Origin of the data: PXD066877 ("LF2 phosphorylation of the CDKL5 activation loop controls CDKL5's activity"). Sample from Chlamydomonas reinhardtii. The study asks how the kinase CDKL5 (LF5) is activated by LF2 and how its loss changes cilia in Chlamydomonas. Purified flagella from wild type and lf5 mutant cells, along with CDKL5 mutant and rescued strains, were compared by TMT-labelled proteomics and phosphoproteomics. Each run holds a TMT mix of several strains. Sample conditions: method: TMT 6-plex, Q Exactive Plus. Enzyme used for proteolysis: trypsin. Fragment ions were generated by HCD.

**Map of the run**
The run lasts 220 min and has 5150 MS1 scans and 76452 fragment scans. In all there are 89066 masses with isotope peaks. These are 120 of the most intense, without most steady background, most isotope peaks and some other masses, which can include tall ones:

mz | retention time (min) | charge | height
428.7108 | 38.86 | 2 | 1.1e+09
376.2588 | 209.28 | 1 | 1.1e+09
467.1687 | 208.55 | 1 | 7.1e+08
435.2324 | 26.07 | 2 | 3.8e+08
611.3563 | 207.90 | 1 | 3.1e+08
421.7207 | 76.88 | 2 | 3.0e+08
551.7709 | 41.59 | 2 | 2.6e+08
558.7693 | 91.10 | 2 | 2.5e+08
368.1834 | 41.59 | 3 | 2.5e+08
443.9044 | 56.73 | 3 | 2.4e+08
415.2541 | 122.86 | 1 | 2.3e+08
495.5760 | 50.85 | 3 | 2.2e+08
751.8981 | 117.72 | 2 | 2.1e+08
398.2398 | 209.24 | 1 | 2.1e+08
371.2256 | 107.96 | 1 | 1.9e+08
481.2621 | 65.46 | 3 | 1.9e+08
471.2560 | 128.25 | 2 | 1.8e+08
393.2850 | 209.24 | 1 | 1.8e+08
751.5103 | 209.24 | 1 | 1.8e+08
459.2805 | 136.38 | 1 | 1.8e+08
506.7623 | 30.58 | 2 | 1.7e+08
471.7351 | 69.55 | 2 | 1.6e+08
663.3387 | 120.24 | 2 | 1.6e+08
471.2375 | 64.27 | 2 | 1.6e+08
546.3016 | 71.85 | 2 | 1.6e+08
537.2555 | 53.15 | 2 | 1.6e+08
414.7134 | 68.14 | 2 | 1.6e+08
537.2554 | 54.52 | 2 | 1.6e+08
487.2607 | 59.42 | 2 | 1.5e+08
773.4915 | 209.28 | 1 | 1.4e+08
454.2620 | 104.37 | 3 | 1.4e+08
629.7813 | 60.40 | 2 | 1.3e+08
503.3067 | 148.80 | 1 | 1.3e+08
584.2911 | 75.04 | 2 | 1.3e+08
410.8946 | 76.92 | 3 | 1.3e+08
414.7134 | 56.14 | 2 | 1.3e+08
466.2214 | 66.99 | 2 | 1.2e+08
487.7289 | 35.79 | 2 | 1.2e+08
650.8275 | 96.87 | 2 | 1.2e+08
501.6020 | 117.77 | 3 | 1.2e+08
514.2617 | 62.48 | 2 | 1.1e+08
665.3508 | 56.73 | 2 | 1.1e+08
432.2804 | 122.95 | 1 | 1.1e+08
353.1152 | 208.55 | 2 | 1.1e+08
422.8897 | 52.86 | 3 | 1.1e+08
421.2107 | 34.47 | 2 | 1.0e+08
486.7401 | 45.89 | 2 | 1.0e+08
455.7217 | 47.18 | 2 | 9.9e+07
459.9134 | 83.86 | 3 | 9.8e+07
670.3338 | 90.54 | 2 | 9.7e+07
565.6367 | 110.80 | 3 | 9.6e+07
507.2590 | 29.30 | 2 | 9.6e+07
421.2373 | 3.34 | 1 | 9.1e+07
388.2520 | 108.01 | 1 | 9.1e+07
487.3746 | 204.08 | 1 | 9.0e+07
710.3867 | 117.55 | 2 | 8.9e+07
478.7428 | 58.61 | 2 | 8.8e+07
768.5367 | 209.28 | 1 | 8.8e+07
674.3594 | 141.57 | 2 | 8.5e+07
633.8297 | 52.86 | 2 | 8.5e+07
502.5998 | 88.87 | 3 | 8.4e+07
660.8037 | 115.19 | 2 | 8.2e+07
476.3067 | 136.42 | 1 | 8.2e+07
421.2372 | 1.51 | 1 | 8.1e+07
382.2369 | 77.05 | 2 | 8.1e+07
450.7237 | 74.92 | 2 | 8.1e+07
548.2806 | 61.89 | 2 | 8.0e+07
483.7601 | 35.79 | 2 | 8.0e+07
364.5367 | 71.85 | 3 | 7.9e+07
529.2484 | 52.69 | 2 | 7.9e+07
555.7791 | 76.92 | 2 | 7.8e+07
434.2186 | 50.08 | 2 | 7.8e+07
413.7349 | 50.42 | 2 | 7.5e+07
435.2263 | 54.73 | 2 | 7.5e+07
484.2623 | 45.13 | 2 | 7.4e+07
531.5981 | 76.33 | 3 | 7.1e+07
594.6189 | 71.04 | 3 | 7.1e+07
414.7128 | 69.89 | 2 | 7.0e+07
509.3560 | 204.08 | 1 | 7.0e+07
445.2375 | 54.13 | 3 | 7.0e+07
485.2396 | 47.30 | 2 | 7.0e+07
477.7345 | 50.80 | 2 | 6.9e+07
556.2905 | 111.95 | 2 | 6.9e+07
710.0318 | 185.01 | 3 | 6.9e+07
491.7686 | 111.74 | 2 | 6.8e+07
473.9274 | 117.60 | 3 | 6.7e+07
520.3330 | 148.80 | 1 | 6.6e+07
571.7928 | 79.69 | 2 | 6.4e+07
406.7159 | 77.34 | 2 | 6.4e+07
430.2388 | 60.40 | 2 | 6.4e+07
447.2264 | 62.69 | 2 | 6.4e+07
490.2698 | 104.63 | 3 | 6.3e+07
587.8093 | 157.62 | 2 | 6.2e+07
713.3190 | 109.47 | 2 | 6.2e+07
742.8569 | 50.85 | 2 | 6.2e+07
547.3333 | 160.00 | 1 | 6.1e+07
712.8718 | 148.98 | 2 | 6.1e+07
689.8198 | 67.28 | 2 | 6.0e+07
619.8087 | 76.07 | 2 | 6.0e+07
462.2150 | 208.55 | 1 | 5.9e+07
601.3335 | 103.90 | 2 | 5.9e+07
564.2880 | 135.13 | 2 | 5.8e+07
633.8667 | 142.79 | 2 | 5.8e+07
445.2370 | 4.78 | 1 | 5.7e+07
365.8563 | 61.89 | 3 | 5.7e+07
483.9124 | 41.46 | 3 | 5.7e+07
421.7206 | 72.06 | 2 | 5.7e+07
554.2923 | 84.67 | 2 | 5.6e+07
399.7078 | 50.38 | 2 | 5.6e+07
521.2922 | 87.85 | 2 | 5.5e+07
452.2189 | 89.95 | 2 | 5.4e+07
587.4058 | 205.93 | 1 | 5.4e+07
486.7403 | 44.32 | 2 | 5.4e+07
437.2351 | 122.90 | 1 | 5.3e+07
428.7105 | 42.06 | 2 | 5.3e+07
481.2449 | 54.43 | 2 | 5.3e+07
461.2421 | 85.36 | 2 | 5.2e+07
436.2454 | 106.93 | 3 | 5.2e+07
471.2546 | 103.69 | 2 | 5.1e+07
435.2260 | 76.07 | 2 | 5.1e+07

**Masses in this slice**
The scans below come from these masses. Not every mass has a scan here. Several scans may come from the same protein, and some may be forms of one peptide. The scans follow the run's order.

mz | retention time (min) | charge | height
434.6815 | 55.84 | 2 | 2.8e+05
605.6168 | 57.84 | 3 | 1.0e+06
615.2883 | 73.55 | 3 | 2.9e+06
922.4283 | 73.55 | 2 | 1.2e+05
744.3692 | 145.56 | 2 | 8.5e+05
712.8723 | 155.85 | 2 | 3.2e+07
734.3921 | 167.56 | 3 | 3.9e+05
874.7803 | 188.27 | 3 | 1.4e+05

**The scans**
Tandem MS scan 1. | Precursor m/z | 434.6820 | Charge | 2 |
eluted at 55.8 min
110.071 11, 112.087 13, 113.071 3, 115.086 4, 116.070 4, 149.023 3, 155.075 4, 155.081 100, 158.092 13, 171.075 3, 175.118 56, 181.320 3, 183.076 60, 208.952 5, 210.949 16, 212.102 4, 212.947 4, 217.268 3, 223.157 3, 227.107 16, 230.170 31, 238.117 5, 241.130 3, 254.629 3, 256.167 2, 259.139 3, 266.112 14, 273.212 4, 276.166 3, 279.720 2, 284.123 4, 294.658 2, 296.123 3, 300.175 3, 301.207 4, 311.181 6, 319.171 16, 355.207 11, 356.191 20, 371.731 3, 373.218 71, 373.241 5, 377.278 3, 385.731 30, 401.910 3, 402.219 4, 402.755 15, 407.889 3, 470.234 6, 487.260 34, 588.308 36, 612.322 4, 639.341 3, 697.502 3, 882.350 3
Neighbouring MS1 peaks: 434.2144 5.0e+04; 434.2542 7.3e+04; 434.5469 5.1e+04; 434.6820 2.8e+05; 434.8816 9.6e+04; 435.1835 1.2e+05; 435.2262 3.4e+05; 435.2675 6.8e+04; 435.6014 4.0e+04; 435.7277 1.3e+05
Rank 1: [+42.0106]-S[+79.9663]ATNPTR [high, 99%]
Source protein: EF-hand domain-containing protein (CHLRE_03g197500v5, A0A2K3DYQ5)
Fragment matches: 373.22 is y3 | 183.08 is b2-H3PO4 | 175.12 is y1 | 588.31 is y5 | 487.26 is y4 | 356.19 is y3-NH3 | 158.09 is y1-NH3 | 112.09 is R-NH3 immonium | 355.21 is y3-H2O | 470.23 is y4-NH3 | 284.12 is b3-H3PO4 | 212.10 is internal NP | 276.17 is y2 | 259.14 is y2-NH3 | 294.66 is y5^2

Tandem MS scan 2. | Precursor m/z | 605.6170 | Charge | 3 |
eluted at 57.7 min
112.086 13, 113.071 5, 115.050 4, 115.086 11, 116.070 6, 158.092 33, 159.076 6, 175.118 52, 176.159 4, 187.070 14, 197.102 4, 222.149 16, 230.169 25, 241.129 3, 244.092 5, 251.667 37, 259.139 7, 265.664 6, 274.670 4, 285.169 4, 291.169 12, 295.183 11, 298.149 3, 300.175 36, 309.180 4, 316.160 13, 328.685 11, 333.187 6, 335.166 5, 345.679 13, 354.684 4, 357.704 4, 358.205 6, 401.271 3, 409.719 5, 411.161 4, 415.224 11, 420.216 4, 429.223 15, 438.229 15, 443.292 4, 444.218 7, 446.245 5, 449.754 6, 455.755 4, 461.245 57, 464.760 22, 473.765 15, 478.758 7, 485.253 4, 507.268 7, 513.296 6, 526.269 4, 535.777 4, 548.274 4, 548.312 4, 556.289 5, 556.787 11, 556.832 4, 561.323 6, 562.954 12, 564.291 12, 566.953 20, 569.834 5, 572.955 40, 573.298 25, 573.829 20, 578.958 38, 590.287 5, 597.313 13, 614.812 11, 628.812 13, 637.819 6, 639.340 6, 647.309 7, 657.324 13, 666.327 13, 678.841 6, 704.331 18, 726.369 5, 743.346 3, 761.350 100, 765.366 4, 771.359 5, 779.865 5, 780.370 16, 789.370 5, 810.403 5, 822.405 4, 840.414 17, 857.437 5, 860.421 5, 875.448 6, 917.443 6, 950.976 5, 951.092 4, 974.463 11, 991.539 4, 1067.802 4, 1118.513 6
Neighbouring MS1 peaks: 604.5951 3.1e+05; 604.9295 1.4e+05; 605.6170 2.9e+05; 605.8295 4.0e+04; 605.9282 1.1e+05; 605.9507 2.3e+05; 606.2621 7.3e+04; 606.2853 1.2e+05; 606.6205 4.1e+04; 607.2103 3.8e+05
Rank 1: [+229.1629]-GRSS[+79.9663]GSGGVGGGEGAGTR [fairly high, 95%]
Source protein: Threonylcarbamoyl-AMP synthase (CHLRE_05g234657v5, A0A2K3DSN0)
Fragment matches: 761.35 is y9 | 461.25 is y5 | 175.12 is y1 | 572.96 is precursor-H3PO4^3 | 300.18 is b4-H3PO4^2 | 158.09 is y1-NH3 | 230.17 is tag ion | 704.33 is y8 | 222.15 is b2^2 | 429.22 is b8-H3PO4^2 | 187.07 is internal GE | 316.16 is y3-NH3 | 112.09 is R-NH3 immonium | 657.32 is b14-H3PO4^2 | 628.81 is b13-H3PO4^2 | 564.29 is b12-H3PO4^2 | 974.46 is y12 | 328.69 is b5-H3PO4^2 | 647.31 is y7 | 444.22 is y5-NH3 | 507.27 is b10-H3PO4^2 | 259.14 is y2-NH3 | 478.76 is b9-H3PO4^2 | 917.44 is y11 | 333.19 is y3 | 1118.51 is y14 | 265.66 is b3^2 | 513.30 is b3-NH3 | 159.08 is internal GT | 244.09 is internal GGE | 857.44 is b8-H3PO4 | 860.42 is y10 | 590.29 is y6 | 443.29 is b2 | 535.78 is b11-H3PO4^2 | 115.05 is internal GG | 743.35 is y9-H2O

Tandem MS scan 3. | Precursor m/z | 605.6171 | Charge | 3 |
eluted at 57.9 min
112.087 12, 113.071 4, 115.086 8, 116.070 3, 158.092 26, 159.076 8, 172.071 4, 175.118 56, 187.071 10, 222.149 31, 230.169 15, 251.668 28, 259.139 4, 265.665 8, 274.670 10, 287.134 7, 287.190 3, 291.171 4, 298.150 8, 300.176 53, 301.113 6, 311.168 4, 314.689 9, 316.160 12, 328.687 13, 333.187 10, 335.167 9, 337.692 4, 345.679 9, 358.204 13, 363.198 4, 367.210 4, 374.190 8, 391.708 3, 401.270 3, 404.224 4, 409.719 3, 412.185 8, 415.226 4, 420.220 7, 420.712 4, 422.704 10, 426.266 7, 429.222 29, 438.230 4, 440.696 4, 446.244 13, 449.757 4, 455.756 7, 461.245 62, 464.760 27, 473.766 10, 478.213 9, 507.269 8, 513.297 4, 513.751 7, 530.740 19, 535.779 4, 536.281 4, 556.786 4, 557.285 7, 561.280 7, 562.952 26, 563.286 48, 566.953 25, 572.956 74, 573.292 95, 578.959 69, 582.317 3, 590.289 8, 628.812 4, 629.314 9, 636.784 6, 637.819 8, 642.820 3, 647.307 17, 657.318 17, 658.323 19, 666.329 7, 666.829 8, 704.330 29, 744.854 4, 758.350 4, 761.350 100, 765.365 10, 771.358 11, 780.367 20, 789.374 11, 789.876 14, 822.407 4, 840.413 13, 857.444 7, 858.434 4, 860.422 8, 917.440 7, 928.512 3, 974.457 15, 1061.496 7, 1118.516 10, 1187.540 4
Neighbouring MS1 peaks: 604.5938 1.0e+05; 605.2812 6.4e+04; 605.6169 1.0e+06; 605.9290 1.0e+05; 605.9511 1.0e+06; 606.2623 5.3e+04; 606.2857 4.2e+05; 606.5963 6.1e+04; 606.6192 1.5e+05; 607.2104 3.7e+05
Same precursor as scan 2 and at about the same time. Recurring here: scan 2's y6, y7, y8, y9, y10, y11, y12 and y14.
Rank 1: [+229.1629]-GRSS[+79.9663]GSGGVGGGEGAGTR [high, 98%]
Source protein: Threonylcarbamoyl-AMP synthase (CHLRE_05g234657v5, A0A2K3DSN0)
Fragment matches: 761.35 is y9 | 573.29 is precursor-H3PO4^3+i | 572.96 is precursor-H3PO4^3 | 461.25 is y5 | 175.12 is y1 | 300.18 is b4-H3PO4^2 | 222.15 is b2^2 | 704.33 is y8 | 429.22 is b8-H3PO4^2 | 158.09 is y1-NH3 | 657.32 is b14-H3PO4^2 | 647.31 is y7 | 230.17 is tag ion | 974.46 is y12 | 328.69 is b5-H3PO4^2 | 316.16 is y3-NH3 | 112.09 is R-NH3 immonium | 187.07 is internal GE | 1118.52 is y14 | 333.19 is y3 | 478.21 is b8^2 | 860.42 is y10 | 159.08 is internal GT | 412.19 is b6-H2O^2 | 507.27 is b10-H3PO4^2 | 590.29 is y6 | 265.67 is b3^2 | 426.27 is b2-NH3 | 287.13 is y6-NH3^2 | 917.44 is y11 | 1061.50 is y13 | 857.44 is b8-H3PO4 | 301.11 is internal GGGE | 536.28 is b11-H3PO4^2+i | 404.22 is y4 | 172.07 is internal GGG | 259.14 is y2-NH3 | 628.81 is b13-H3PO4^2 | 513.30 is b3-NH3 | 535.78 is b11-H3PO4^2 | 440.70 is b7-H2O^2 | 1187.54 is y15-H3PO4 | 287.19 is b1

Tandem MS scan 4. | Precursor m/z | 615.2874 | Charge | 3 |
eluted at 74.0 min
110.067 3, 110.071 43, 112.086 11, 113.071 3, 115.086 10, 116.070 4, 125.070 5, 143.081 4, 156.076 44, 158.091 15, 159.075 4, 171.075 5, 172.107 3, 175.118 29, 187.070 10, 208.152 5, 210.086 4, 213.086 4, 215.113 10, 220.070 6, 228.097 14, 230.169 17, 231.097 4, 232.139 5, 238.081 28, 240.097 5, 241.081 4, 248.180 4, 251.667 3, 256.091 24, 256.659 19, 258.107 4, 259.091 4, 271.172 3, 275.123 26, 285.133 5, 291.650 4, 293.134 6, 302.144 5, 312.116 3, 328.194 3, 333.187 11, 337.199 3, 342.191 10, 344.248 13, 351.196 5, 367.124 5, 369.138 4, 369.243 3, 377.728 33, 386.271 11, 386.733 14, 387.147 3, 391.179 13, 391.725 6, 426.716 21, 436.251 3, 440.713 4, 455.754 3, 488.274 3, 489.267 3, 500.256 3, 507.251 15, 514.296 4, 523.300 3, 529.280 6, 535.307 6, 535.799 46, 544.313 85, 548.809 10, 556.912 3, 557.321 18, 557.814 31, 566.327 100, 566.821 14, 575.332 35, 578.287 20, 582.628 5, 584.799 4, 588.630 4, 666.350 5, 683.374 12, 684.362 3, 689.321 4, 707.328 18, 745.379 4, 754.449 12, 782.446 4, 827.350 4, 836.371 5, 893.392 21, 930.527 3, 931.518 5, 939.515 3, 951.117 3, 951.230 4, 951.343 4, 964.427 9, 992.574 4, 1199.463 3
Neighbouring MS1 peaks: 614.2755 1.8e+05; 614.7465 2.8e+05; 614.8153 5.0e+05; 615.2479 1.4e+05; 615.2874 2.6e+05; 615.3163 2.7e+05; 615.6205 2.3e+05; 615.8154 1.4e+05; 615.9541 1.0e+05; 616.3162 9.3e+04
Rank 1: [+229.1629]-RGS[+79.9663]GGGVAGEEASTSGR [high, 99%]
Source protein: Threonylcarbamoyl-AMP synthase (CHLRE_05g234657v5, A0A2K3DSN0)
Fragment matches: 175.12 is y1 | 893.39 is y9 | 578.29 is y6 | 256.66 is b3-H3PO4^2 | 707.33 is y7 | 230.17 is tag ion | 507.25 is y5 | 158.09 is y1-NH3 | 391.18 is b6^2 | 683.37 is b6-H3PO4 | 112.09 is R-NH3 immonium | 386.27 is b1 | 342.19 is b6-H3PO4^2 | 215.11 is y2-NH3 | 964.43 is y10 | 391.73 is b7-H3PO4^2 | 232.14 is y2 | 582.63 is precursor-H3PO4^3 | 836.37 is y8 | 302.14 is y3-NH3 | 240.10 is internal AGE-H2O | 584.80 is b11-H3PO4^2 | 440.71 is b7^2 | 258.11 is internal AGE | 689.32 is y7-H2O | 782.45 is b7-H3PO4 | 455.75 is b9-H3PO4^2 | 387.15 is internal AGEE

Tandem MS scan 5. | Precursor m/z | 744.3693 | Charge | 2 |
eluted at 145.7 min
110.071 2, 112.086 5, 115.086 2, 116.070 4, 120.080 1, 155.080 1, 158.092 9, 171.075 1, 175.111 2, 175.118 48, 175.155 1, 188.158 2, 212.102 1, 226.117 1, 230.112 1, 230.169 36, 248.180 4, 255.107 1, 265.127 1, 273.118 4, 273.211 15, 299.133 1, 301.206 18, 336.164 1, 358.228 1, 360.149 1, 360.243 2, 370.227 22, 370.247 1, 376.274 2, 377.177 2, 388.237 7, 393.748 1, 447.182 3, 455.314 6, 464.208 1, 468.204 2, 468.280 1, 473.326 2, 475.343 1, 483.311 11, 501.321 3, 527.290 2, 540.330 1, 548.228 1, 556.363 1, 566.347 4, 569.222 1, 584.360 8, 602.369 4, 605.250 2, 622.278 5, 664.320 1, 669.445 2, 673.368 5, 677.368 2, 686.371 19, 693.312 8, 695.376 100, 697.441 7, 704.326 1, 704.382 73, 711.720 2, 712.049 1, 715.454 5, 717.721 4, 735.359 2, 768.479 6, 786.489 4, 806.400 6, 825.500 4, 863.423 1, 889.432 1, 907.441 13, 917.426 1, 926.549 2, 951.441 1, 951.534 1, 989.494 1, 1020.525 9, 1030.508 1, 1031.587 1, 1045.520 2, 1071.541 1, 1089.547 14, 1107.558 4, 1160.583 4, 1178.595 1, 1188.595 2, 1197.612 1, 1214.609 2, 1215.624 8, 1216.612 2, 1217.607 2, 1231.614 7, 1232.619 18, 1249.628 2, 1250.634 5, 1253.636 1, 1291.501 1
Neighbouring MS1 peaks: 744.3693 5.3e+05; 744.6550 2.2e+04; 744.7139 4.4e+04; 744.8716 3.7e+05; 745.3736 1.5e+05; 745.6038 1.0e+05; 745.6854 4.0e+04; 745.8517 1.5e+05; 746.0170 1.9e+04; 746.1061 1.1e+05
Rank 1: [+229.1629]-AS[+79.9663]ITLAGTSSDR [high, 99%]
Source protein: Flagellar associated protein (FAP141, A0ABF7PHH0)
Fragment matches: 695.38 is precursor-H3PO4^2 | 175.12 is y1 | 230.17 is tag ion | 370.23 is b2-H3PO4 | 301.21 is b1 | 273.21 is a1 | 1089.55 is y11-H3PO4 | 907.44 is y9 | 483.31 is b3-H3PO4 | 1020.53 is y10 | 158.09 is y1-NH3 | 584.36 is b4-H3PO4 | 693.31 is y7 | 697.44 is b5-H3PO4 | 768.48 is b6-H3PO4 | 806.40 is y8 | 622.28 is y6 | 112.09 is R-NH3 immonium | 273.12 is y2-NH3 | 825.50 is b7-H3PO4 | 447.18 is y4-NH3 | 735.36 is precursor-H2O^2 | 926.55 is b8-H3PO4 | 468.20 is b2 | 605.25 is y6-NH3 | 377.18 is y3 | 889.43 is y9-H2O | 664.32 is b4-H2O | 212.10 is internal AGT-H2O | 360.15 is y3-NH3 | 464.21 is y4 | 230.11 is internal AGT | 548.23 is y5-NH3

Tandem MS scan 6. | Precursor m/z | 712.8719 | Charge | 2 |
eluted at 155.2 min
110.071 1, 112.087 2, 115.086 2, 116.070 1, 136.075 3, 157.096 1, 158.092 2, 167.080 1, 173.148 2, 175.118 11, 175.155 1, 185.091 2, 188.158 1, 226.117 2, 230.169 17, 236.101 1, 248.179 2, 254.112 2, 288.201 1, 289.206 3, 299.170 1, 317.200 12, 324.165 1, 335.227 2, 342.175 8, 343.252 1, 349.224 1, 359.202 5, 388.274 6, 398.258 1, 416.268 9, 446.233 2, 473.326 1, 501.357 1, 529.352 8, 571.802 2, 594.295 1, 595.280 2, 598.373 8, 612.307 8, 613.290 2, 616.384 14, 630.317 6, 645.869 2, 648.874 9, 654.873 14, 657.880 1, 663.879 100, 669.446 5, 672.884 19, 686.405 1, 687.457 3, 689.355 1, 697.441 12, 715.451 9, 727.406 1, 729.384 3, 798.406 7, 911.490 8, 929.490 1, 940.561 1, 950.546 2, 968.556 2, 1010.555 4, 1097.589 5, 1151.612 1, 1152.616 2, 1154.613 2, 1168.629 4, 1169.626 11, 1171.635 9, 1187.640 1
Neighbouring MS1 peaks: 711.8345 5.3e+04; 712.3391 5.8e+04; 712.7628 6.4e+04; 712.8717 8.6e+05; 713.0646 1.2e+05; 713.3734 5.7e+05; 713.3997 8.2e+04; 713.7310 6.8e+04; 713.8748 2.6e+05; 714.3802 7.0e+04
Rank 1: no confident match

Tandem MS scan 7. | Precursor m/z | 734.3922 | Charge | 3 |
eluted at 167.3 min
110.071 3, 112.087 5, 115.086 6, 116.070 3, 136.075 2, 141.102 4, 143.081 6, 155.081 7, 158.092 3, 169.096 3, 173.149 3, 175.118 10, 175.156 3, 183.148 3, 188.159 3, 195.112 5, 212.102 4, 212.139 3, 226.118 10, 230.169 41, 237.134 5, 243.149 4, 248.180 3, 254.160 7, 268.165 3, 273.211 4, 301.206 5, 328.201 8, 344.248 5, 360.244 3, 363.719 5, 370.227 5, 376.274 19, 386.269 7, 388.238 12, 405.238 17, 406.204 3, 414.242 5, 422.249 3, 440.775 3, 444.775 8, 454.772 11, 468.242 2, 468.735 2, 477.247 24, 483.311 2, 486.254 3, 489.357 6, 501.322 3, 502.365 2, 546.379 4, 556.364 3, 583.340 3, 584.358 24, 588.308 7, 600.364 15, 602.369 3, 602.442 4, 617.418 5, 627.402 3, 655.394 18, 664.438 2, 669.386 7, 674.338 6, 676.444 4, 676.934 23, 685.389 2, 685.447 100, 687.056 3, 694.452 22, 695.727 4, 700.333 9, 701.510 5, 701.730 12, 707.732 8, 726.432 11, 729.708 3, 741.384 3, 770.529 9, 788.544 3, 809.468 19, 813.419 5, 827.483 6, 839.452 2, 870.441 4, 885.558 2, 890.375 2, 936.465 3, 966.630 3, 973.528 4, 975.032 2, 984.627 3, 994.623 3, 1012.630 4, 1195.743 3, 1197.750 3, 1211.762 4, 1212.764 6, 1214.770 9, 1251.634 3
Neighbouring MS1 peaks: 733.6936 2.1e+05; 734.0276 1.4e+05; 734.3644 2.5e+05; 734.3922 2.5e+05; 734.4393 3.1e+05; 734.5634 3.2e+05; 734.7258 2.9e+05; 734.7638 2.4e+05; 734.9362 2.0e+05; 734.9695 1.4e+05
Rank 1: [+229.1629]-ASITLAGTS[+79.9663]SDRDAGIK[+229.1629] [very low, 30%] / [+229.1629]-ASITLAGTSS[+79.9663]DRDAGIK[+229.1629] [very low, 25%] / [+229.1629]-ASITLAGT[+79.9663]SSDRDAGIK[+229.1629] [very low, 25%] / [+229.1629]-ASIT[+79.9663]LAGTSSDRDAGIK[+229.1629] [very low, 15%]
Source protein: Flagellar associated protein (FAP141, A0ABF7PHH0)
Fragment matches (first sequence): 230.17 is tag ion | 584.36 is b4-H2O | 376.27 is y1 | 388.24 is b2 | 701.73 is precursor-H3PO4^3 | 444.78 is y6^2 | 489.36 is y2 | 617.42 is y4 | 370.23 is b2-H2O | 112.09 is R-NH3 immonium | 301.21 is b1 | 273.21 is a1 | 546.38 is y3 | 602.37 is b4 | 360.24 is a2 | 501.32 is b3 | 483.31 is b3-H2O

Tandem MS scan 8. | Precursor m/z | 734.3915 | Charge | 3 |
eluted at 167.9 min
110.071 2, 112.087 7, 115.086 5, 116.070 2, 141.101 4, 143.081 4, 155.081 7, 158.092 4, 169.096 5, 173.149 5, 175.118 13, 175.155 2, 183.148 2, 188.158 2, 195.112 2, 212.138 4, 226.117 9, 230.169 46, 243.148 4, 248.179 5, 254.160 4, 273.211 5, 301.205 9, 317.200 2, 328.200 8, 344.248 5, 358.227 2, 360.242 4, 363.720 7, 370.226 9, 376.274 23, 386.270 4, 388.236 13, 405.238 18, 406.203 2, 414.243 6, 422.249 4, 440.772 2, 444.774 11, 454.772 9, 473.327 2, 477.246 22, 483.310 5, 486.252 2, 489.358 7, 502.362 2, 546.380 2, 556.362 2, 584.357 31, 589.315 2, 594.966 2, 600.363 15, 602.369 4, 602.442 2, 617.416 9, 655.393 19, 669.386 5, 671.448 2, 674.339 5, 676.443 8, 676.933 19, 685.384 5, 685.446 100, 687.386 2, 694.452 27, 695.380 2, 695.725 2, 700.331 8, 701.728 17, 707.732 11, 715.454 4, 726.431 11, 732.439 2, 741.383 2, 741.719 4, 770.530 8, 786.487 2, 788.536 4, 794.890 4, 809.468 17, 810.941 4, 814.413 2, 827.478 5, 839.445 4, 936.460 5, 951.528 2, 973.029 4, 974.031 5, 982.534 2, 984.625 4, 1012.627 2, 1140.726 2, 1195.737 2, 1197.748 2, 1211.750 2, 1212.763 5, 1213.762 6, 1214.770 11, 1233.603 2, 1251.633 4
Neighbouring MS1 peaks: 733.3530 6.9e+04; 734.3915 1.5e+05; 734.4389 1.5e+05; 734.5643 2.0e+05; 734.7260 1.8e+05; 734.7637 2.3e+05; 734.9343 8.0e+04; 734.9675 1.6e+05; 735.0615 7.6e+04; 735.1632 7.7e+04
Rank 1: [+229.1629]-ASITLAGT[+79.9663]SSDRDAGIK[+229.1629] [low, 60%] / [+229.1629]-ASITLAGTS[+79.9663]SDRDAGIK[+229.1629] [very low, 20%] / [+229.1629]-ASITLAGTSS[+79.9663]DRDAGIK[+229.1629] [very low, 15%]
Source protein: Flagellar associated protein (FAP141, A0ABF7PHH0)
Fragment matches (first sequence): 230.17 is tag ion | 584.36 is b4-H2O | 376.27 is y1 | 701.73 is precursor-H3PO4^3 | 388.24 is b2 | 444.77 is y6^2 | 301.21 is b1 | 370.23 is b2-H2O | 617.42 is y4 | 112.09 is R-NH3 immonium | 489.36 is y2 | 273.21 is a1 | 483.31 is b3-H2O | 715.45 is b5 | 602.37 is b4 | 360.24 is a2 | 732.44 is y5 | 546.38 is y3 | 786.49 is b6 | 589.32 is y9^2 | 473.33 is a3

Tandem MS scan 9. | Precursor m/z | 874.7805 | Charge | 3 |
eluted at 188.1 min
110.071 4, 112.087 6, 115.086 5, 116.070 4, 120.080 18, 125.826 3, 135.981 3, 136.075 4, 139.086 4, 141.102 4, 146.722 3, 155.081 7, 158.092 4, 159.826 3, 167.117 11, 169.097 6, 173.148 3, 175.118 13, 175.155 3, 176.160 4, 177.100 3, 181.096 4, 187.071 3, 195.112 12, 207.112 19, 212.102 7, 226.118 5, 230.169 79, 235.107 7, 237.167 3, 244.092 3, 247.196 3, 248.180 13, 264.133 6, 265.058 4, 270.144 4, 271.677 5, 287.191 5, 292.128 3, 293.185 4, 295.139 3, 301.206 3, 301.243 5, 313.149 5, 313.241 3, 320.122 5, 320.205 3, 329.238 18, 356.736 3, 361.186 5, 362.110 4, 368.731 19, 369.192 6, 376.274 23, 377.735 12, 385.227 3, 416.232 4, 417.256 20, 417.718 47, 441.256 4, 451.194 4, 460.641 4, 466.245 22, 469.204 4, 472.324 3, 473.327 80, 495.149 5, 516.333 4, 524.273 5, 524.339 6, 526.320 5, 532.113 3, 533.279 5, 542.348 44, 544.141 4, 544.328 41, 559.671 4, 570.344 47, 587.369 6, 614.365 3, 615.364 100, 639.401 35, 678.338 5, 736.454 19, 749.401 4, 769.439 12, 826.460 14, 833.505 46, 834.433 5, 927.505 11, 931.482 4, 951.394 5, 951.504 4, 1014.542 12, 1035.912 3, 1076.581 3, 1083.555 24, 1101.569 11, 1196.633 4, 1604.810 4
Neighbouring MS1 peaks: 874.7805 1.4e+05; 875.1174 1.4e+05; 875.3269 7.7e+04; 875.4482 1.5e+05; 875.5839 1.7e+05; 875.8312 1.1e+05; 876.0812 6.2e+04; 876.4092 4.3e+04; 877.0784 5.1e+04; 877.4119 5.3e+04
Rank 1: [+229.1629]-VSQAPGGTSSISFGDAPPPS[+79.9663]PK[+229.1629] [high, 99%]
Source protein: EF-hand domain-containing protein (CHLRE_03g197500v5, A0A2K3DYQ5)
Fragment matches: 615.36 is b4 | 473.33 is y2 | 230.17 is tag ion | 417.72 is y5^2 | 833.51 is y6-H3PO4 | 542.35 is y3-H3PO4 | 544.33 is b3 | 639.40 is y4-H3PO4 | 1083.56 is b10-H2O | 376.27 is y1 | 466.25 is y6^2 | 417.26 is y6-H3PO4^2 | 207.11 is internal SF-CO | 368.73 is y5-H3PO4^2 | 736.45 is y5-H3PO4 | 329.24 is b1 | 120.08 is F immonium | 826.46 is b7 | 769.44 is b6 | 1014.54 is b9 | 195.11 is internal PP | 927.51 is b8 | 1101.57 is b10 | 167.12 is internal PP-CO | 235.11 is internal SF | 155.08 is internal PG | 212.10 is internal PGG | 369.19 is y4^2 | 169.10 is internal AP | 587.37 is a4 | 320.12 is internal FGD | 313.15 is internal PGGT | 526.32 is b3-H2O | 301.24 is a1 | 271.68 is y3-H3PO4^2 | 226.12 is internal APG | 834.43 is y5 | 141.10 is internal AP-CO | 931.48 is y6 | 516.33 is a3 | 1196.63 is b11-H2O | 265.06 is internal PS[+79.9663] | 362.11 is internal PPS[+79.9663] | 237.17 is y2^2 | 1076.58 is y9-H3PO4 | 320.21 is y4-H3PO4^2 | 187.07 is internal DA | 244.09 is internal GDA | 292.13 is internal SFG

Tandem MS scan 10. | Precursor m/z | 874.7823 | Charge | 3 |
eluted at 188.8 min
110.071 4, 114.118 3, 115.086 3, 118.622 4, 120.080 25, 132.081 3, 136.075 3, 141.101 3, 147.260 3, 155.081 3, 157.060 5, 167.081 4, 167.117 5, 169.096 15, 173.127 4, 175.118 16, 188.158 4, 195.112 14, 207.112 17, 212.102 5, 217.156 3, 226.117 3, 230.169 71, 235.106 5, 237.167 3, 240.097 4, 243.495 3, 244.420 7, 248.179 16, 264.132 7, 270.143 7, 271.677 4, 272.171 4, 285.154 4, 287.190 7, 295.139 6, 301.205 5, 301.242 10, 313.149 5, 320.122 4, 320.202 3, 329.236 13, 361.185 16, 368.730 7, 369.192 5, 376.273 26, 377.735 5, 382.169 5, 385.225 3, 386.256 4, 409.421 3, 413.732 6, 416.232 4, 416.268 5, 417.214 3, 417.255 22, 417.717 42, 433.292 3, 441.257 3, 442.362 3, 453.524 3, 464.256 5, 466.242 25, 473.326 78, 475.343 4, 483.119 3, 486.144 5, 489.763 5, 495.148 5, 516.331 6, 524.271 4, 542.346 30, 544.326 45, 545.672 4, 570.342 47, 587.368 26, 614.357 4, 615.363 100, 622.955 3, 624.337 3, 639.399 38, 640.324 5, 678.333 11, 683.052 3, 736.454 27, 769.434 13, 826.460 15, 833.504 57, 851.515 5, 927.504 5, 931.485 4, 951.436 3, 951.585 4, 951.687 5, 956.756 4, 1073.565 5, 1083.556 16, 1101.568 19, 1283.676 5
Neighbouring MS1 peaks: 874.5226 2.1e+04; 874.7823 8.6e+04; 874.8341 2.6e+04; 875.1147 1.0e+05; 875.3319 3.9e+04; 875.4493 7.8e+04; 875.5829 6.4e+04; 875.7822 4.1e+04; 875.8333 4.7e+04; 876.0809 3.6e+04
Same precursor as scan 9. Shared peaks include scan 9's b10, y1, y2, y2^2, y4^2, y5^2, y6 and y6^2.
Rank 1: [+229.1629]-VSQAPGGTSSISFGDAPPPS[+79.9663]PK[+229.1629] [high, 99%]
Source protein: EF-hand domain-containing protein (CHLRE_03g197500v5, A0A2K3DYQ5)
Fragment matches: 615.36 is b4 | 473.33 is y2 | 230.17 is tag ion | 833.50 is y6-H3PO4 | 544.33 is b3 | 417.72 is y5^2 | 639.40 is y4-H3PO4 | 542.35 is y3-H3PO4 | 736.45 is y5-H3PO4 | 376.27 is y1 | 587.37 is a4 | 466.24 is y6^2 | 120.08 is F immonium | 417.26 is y6-H3PO4^2 | 1101.57 is b10 | 207.11 is internal SF-CO | 1083.56 is b10-H2O | 169.10 is internal AP | 826.46 is b7 | 195.11 is internal PP | 769.43 is b6 | 329.24 is b1 | 301.24 is a1 | 368.73 is y5-H3PO4^2 | 516.33 is a3 | 927.50 is b8 | 369.19 is y4^2 | 640.32 is y3 | 1283.68 is b12-H2O | 416.27 is b2 | 167.12 is internal PP-CO | 313.15 is internal PGGT | 235.11 is internal SF | 212.10 is internal PGG | 931.49 is y6 | 320.12 is internal FGD | 271.68 is y3-H3PO4^2 | 237.17 is y2^2 | 226.12 is internal APG | 155.08 is internal PG | 141.10 is internal AP-CO | 320.20 is y4-H3PO4^2

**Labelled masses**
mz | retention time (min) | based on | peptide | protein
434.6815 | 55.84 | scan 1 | [+42.0106]-S[+79.9663]ATNPTR | EF-hand domain-containing protein (A0A2K3DYQ5)
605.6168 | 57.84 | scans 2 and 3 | [+229.1629]-GRSS[+79.9663]GSGGVGGGEGAGTR | Threonylcarbamoyl-AMP synthase (A0A2K3DSN0)
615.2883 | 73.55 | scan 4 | [+229.1629]-RGS[+79.9663]GGGVAGEEASTSGR | Threonylcarbamoyl-AMP synthase (A0A2K3DSN0)
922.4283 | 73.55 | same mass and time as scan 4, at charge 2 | [+229.1629]-RGS[+79.9663]GGGVAGEEASTSGR | Threonylcarbamoyl-AMP synthase (A0A2K3DSN0)
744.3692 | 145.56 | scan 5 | [+229.1629]-AS[+79.9663]ITLAGTSSDR | FAP141
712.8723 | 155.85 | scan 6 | not assigned | -
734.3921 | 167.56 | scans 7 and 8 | [+229.1629]-ASITLAGT[+79.9663]SSDRDAGIK[+229.1629] (site uncertain) | FAP141
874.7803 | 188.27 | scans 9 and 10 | [+229.1629]-VSQAPGGTSSISFGDAPPPS[+79.9663]PK[+229.1629] | EF-hand domain-containing protein (A0A2K3DYQ5)

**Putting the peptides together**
- Scans 1, 9 and 10: 2 peptides of EF-hand domain-containing protein (CHLRE_03g197500v5, A0A2K3DYQ5). These scans cover residues 2-8 and 13-34 of its 456 residues.
- Scans 2, 3 and 4: 2 peptides of Threonylcarbamoyl-AMP synthase (CHLRE_05g234657v5, A0A2K3DSN0). These scans cover residues 45-61 and 484-501 of its 569 residues.
- Scans 5, 7 and 8: 2 peptides of Flagellar associated protein (FAP141, A0ABF7PHH0). These scans cover residues 54-70 of its 111 residues.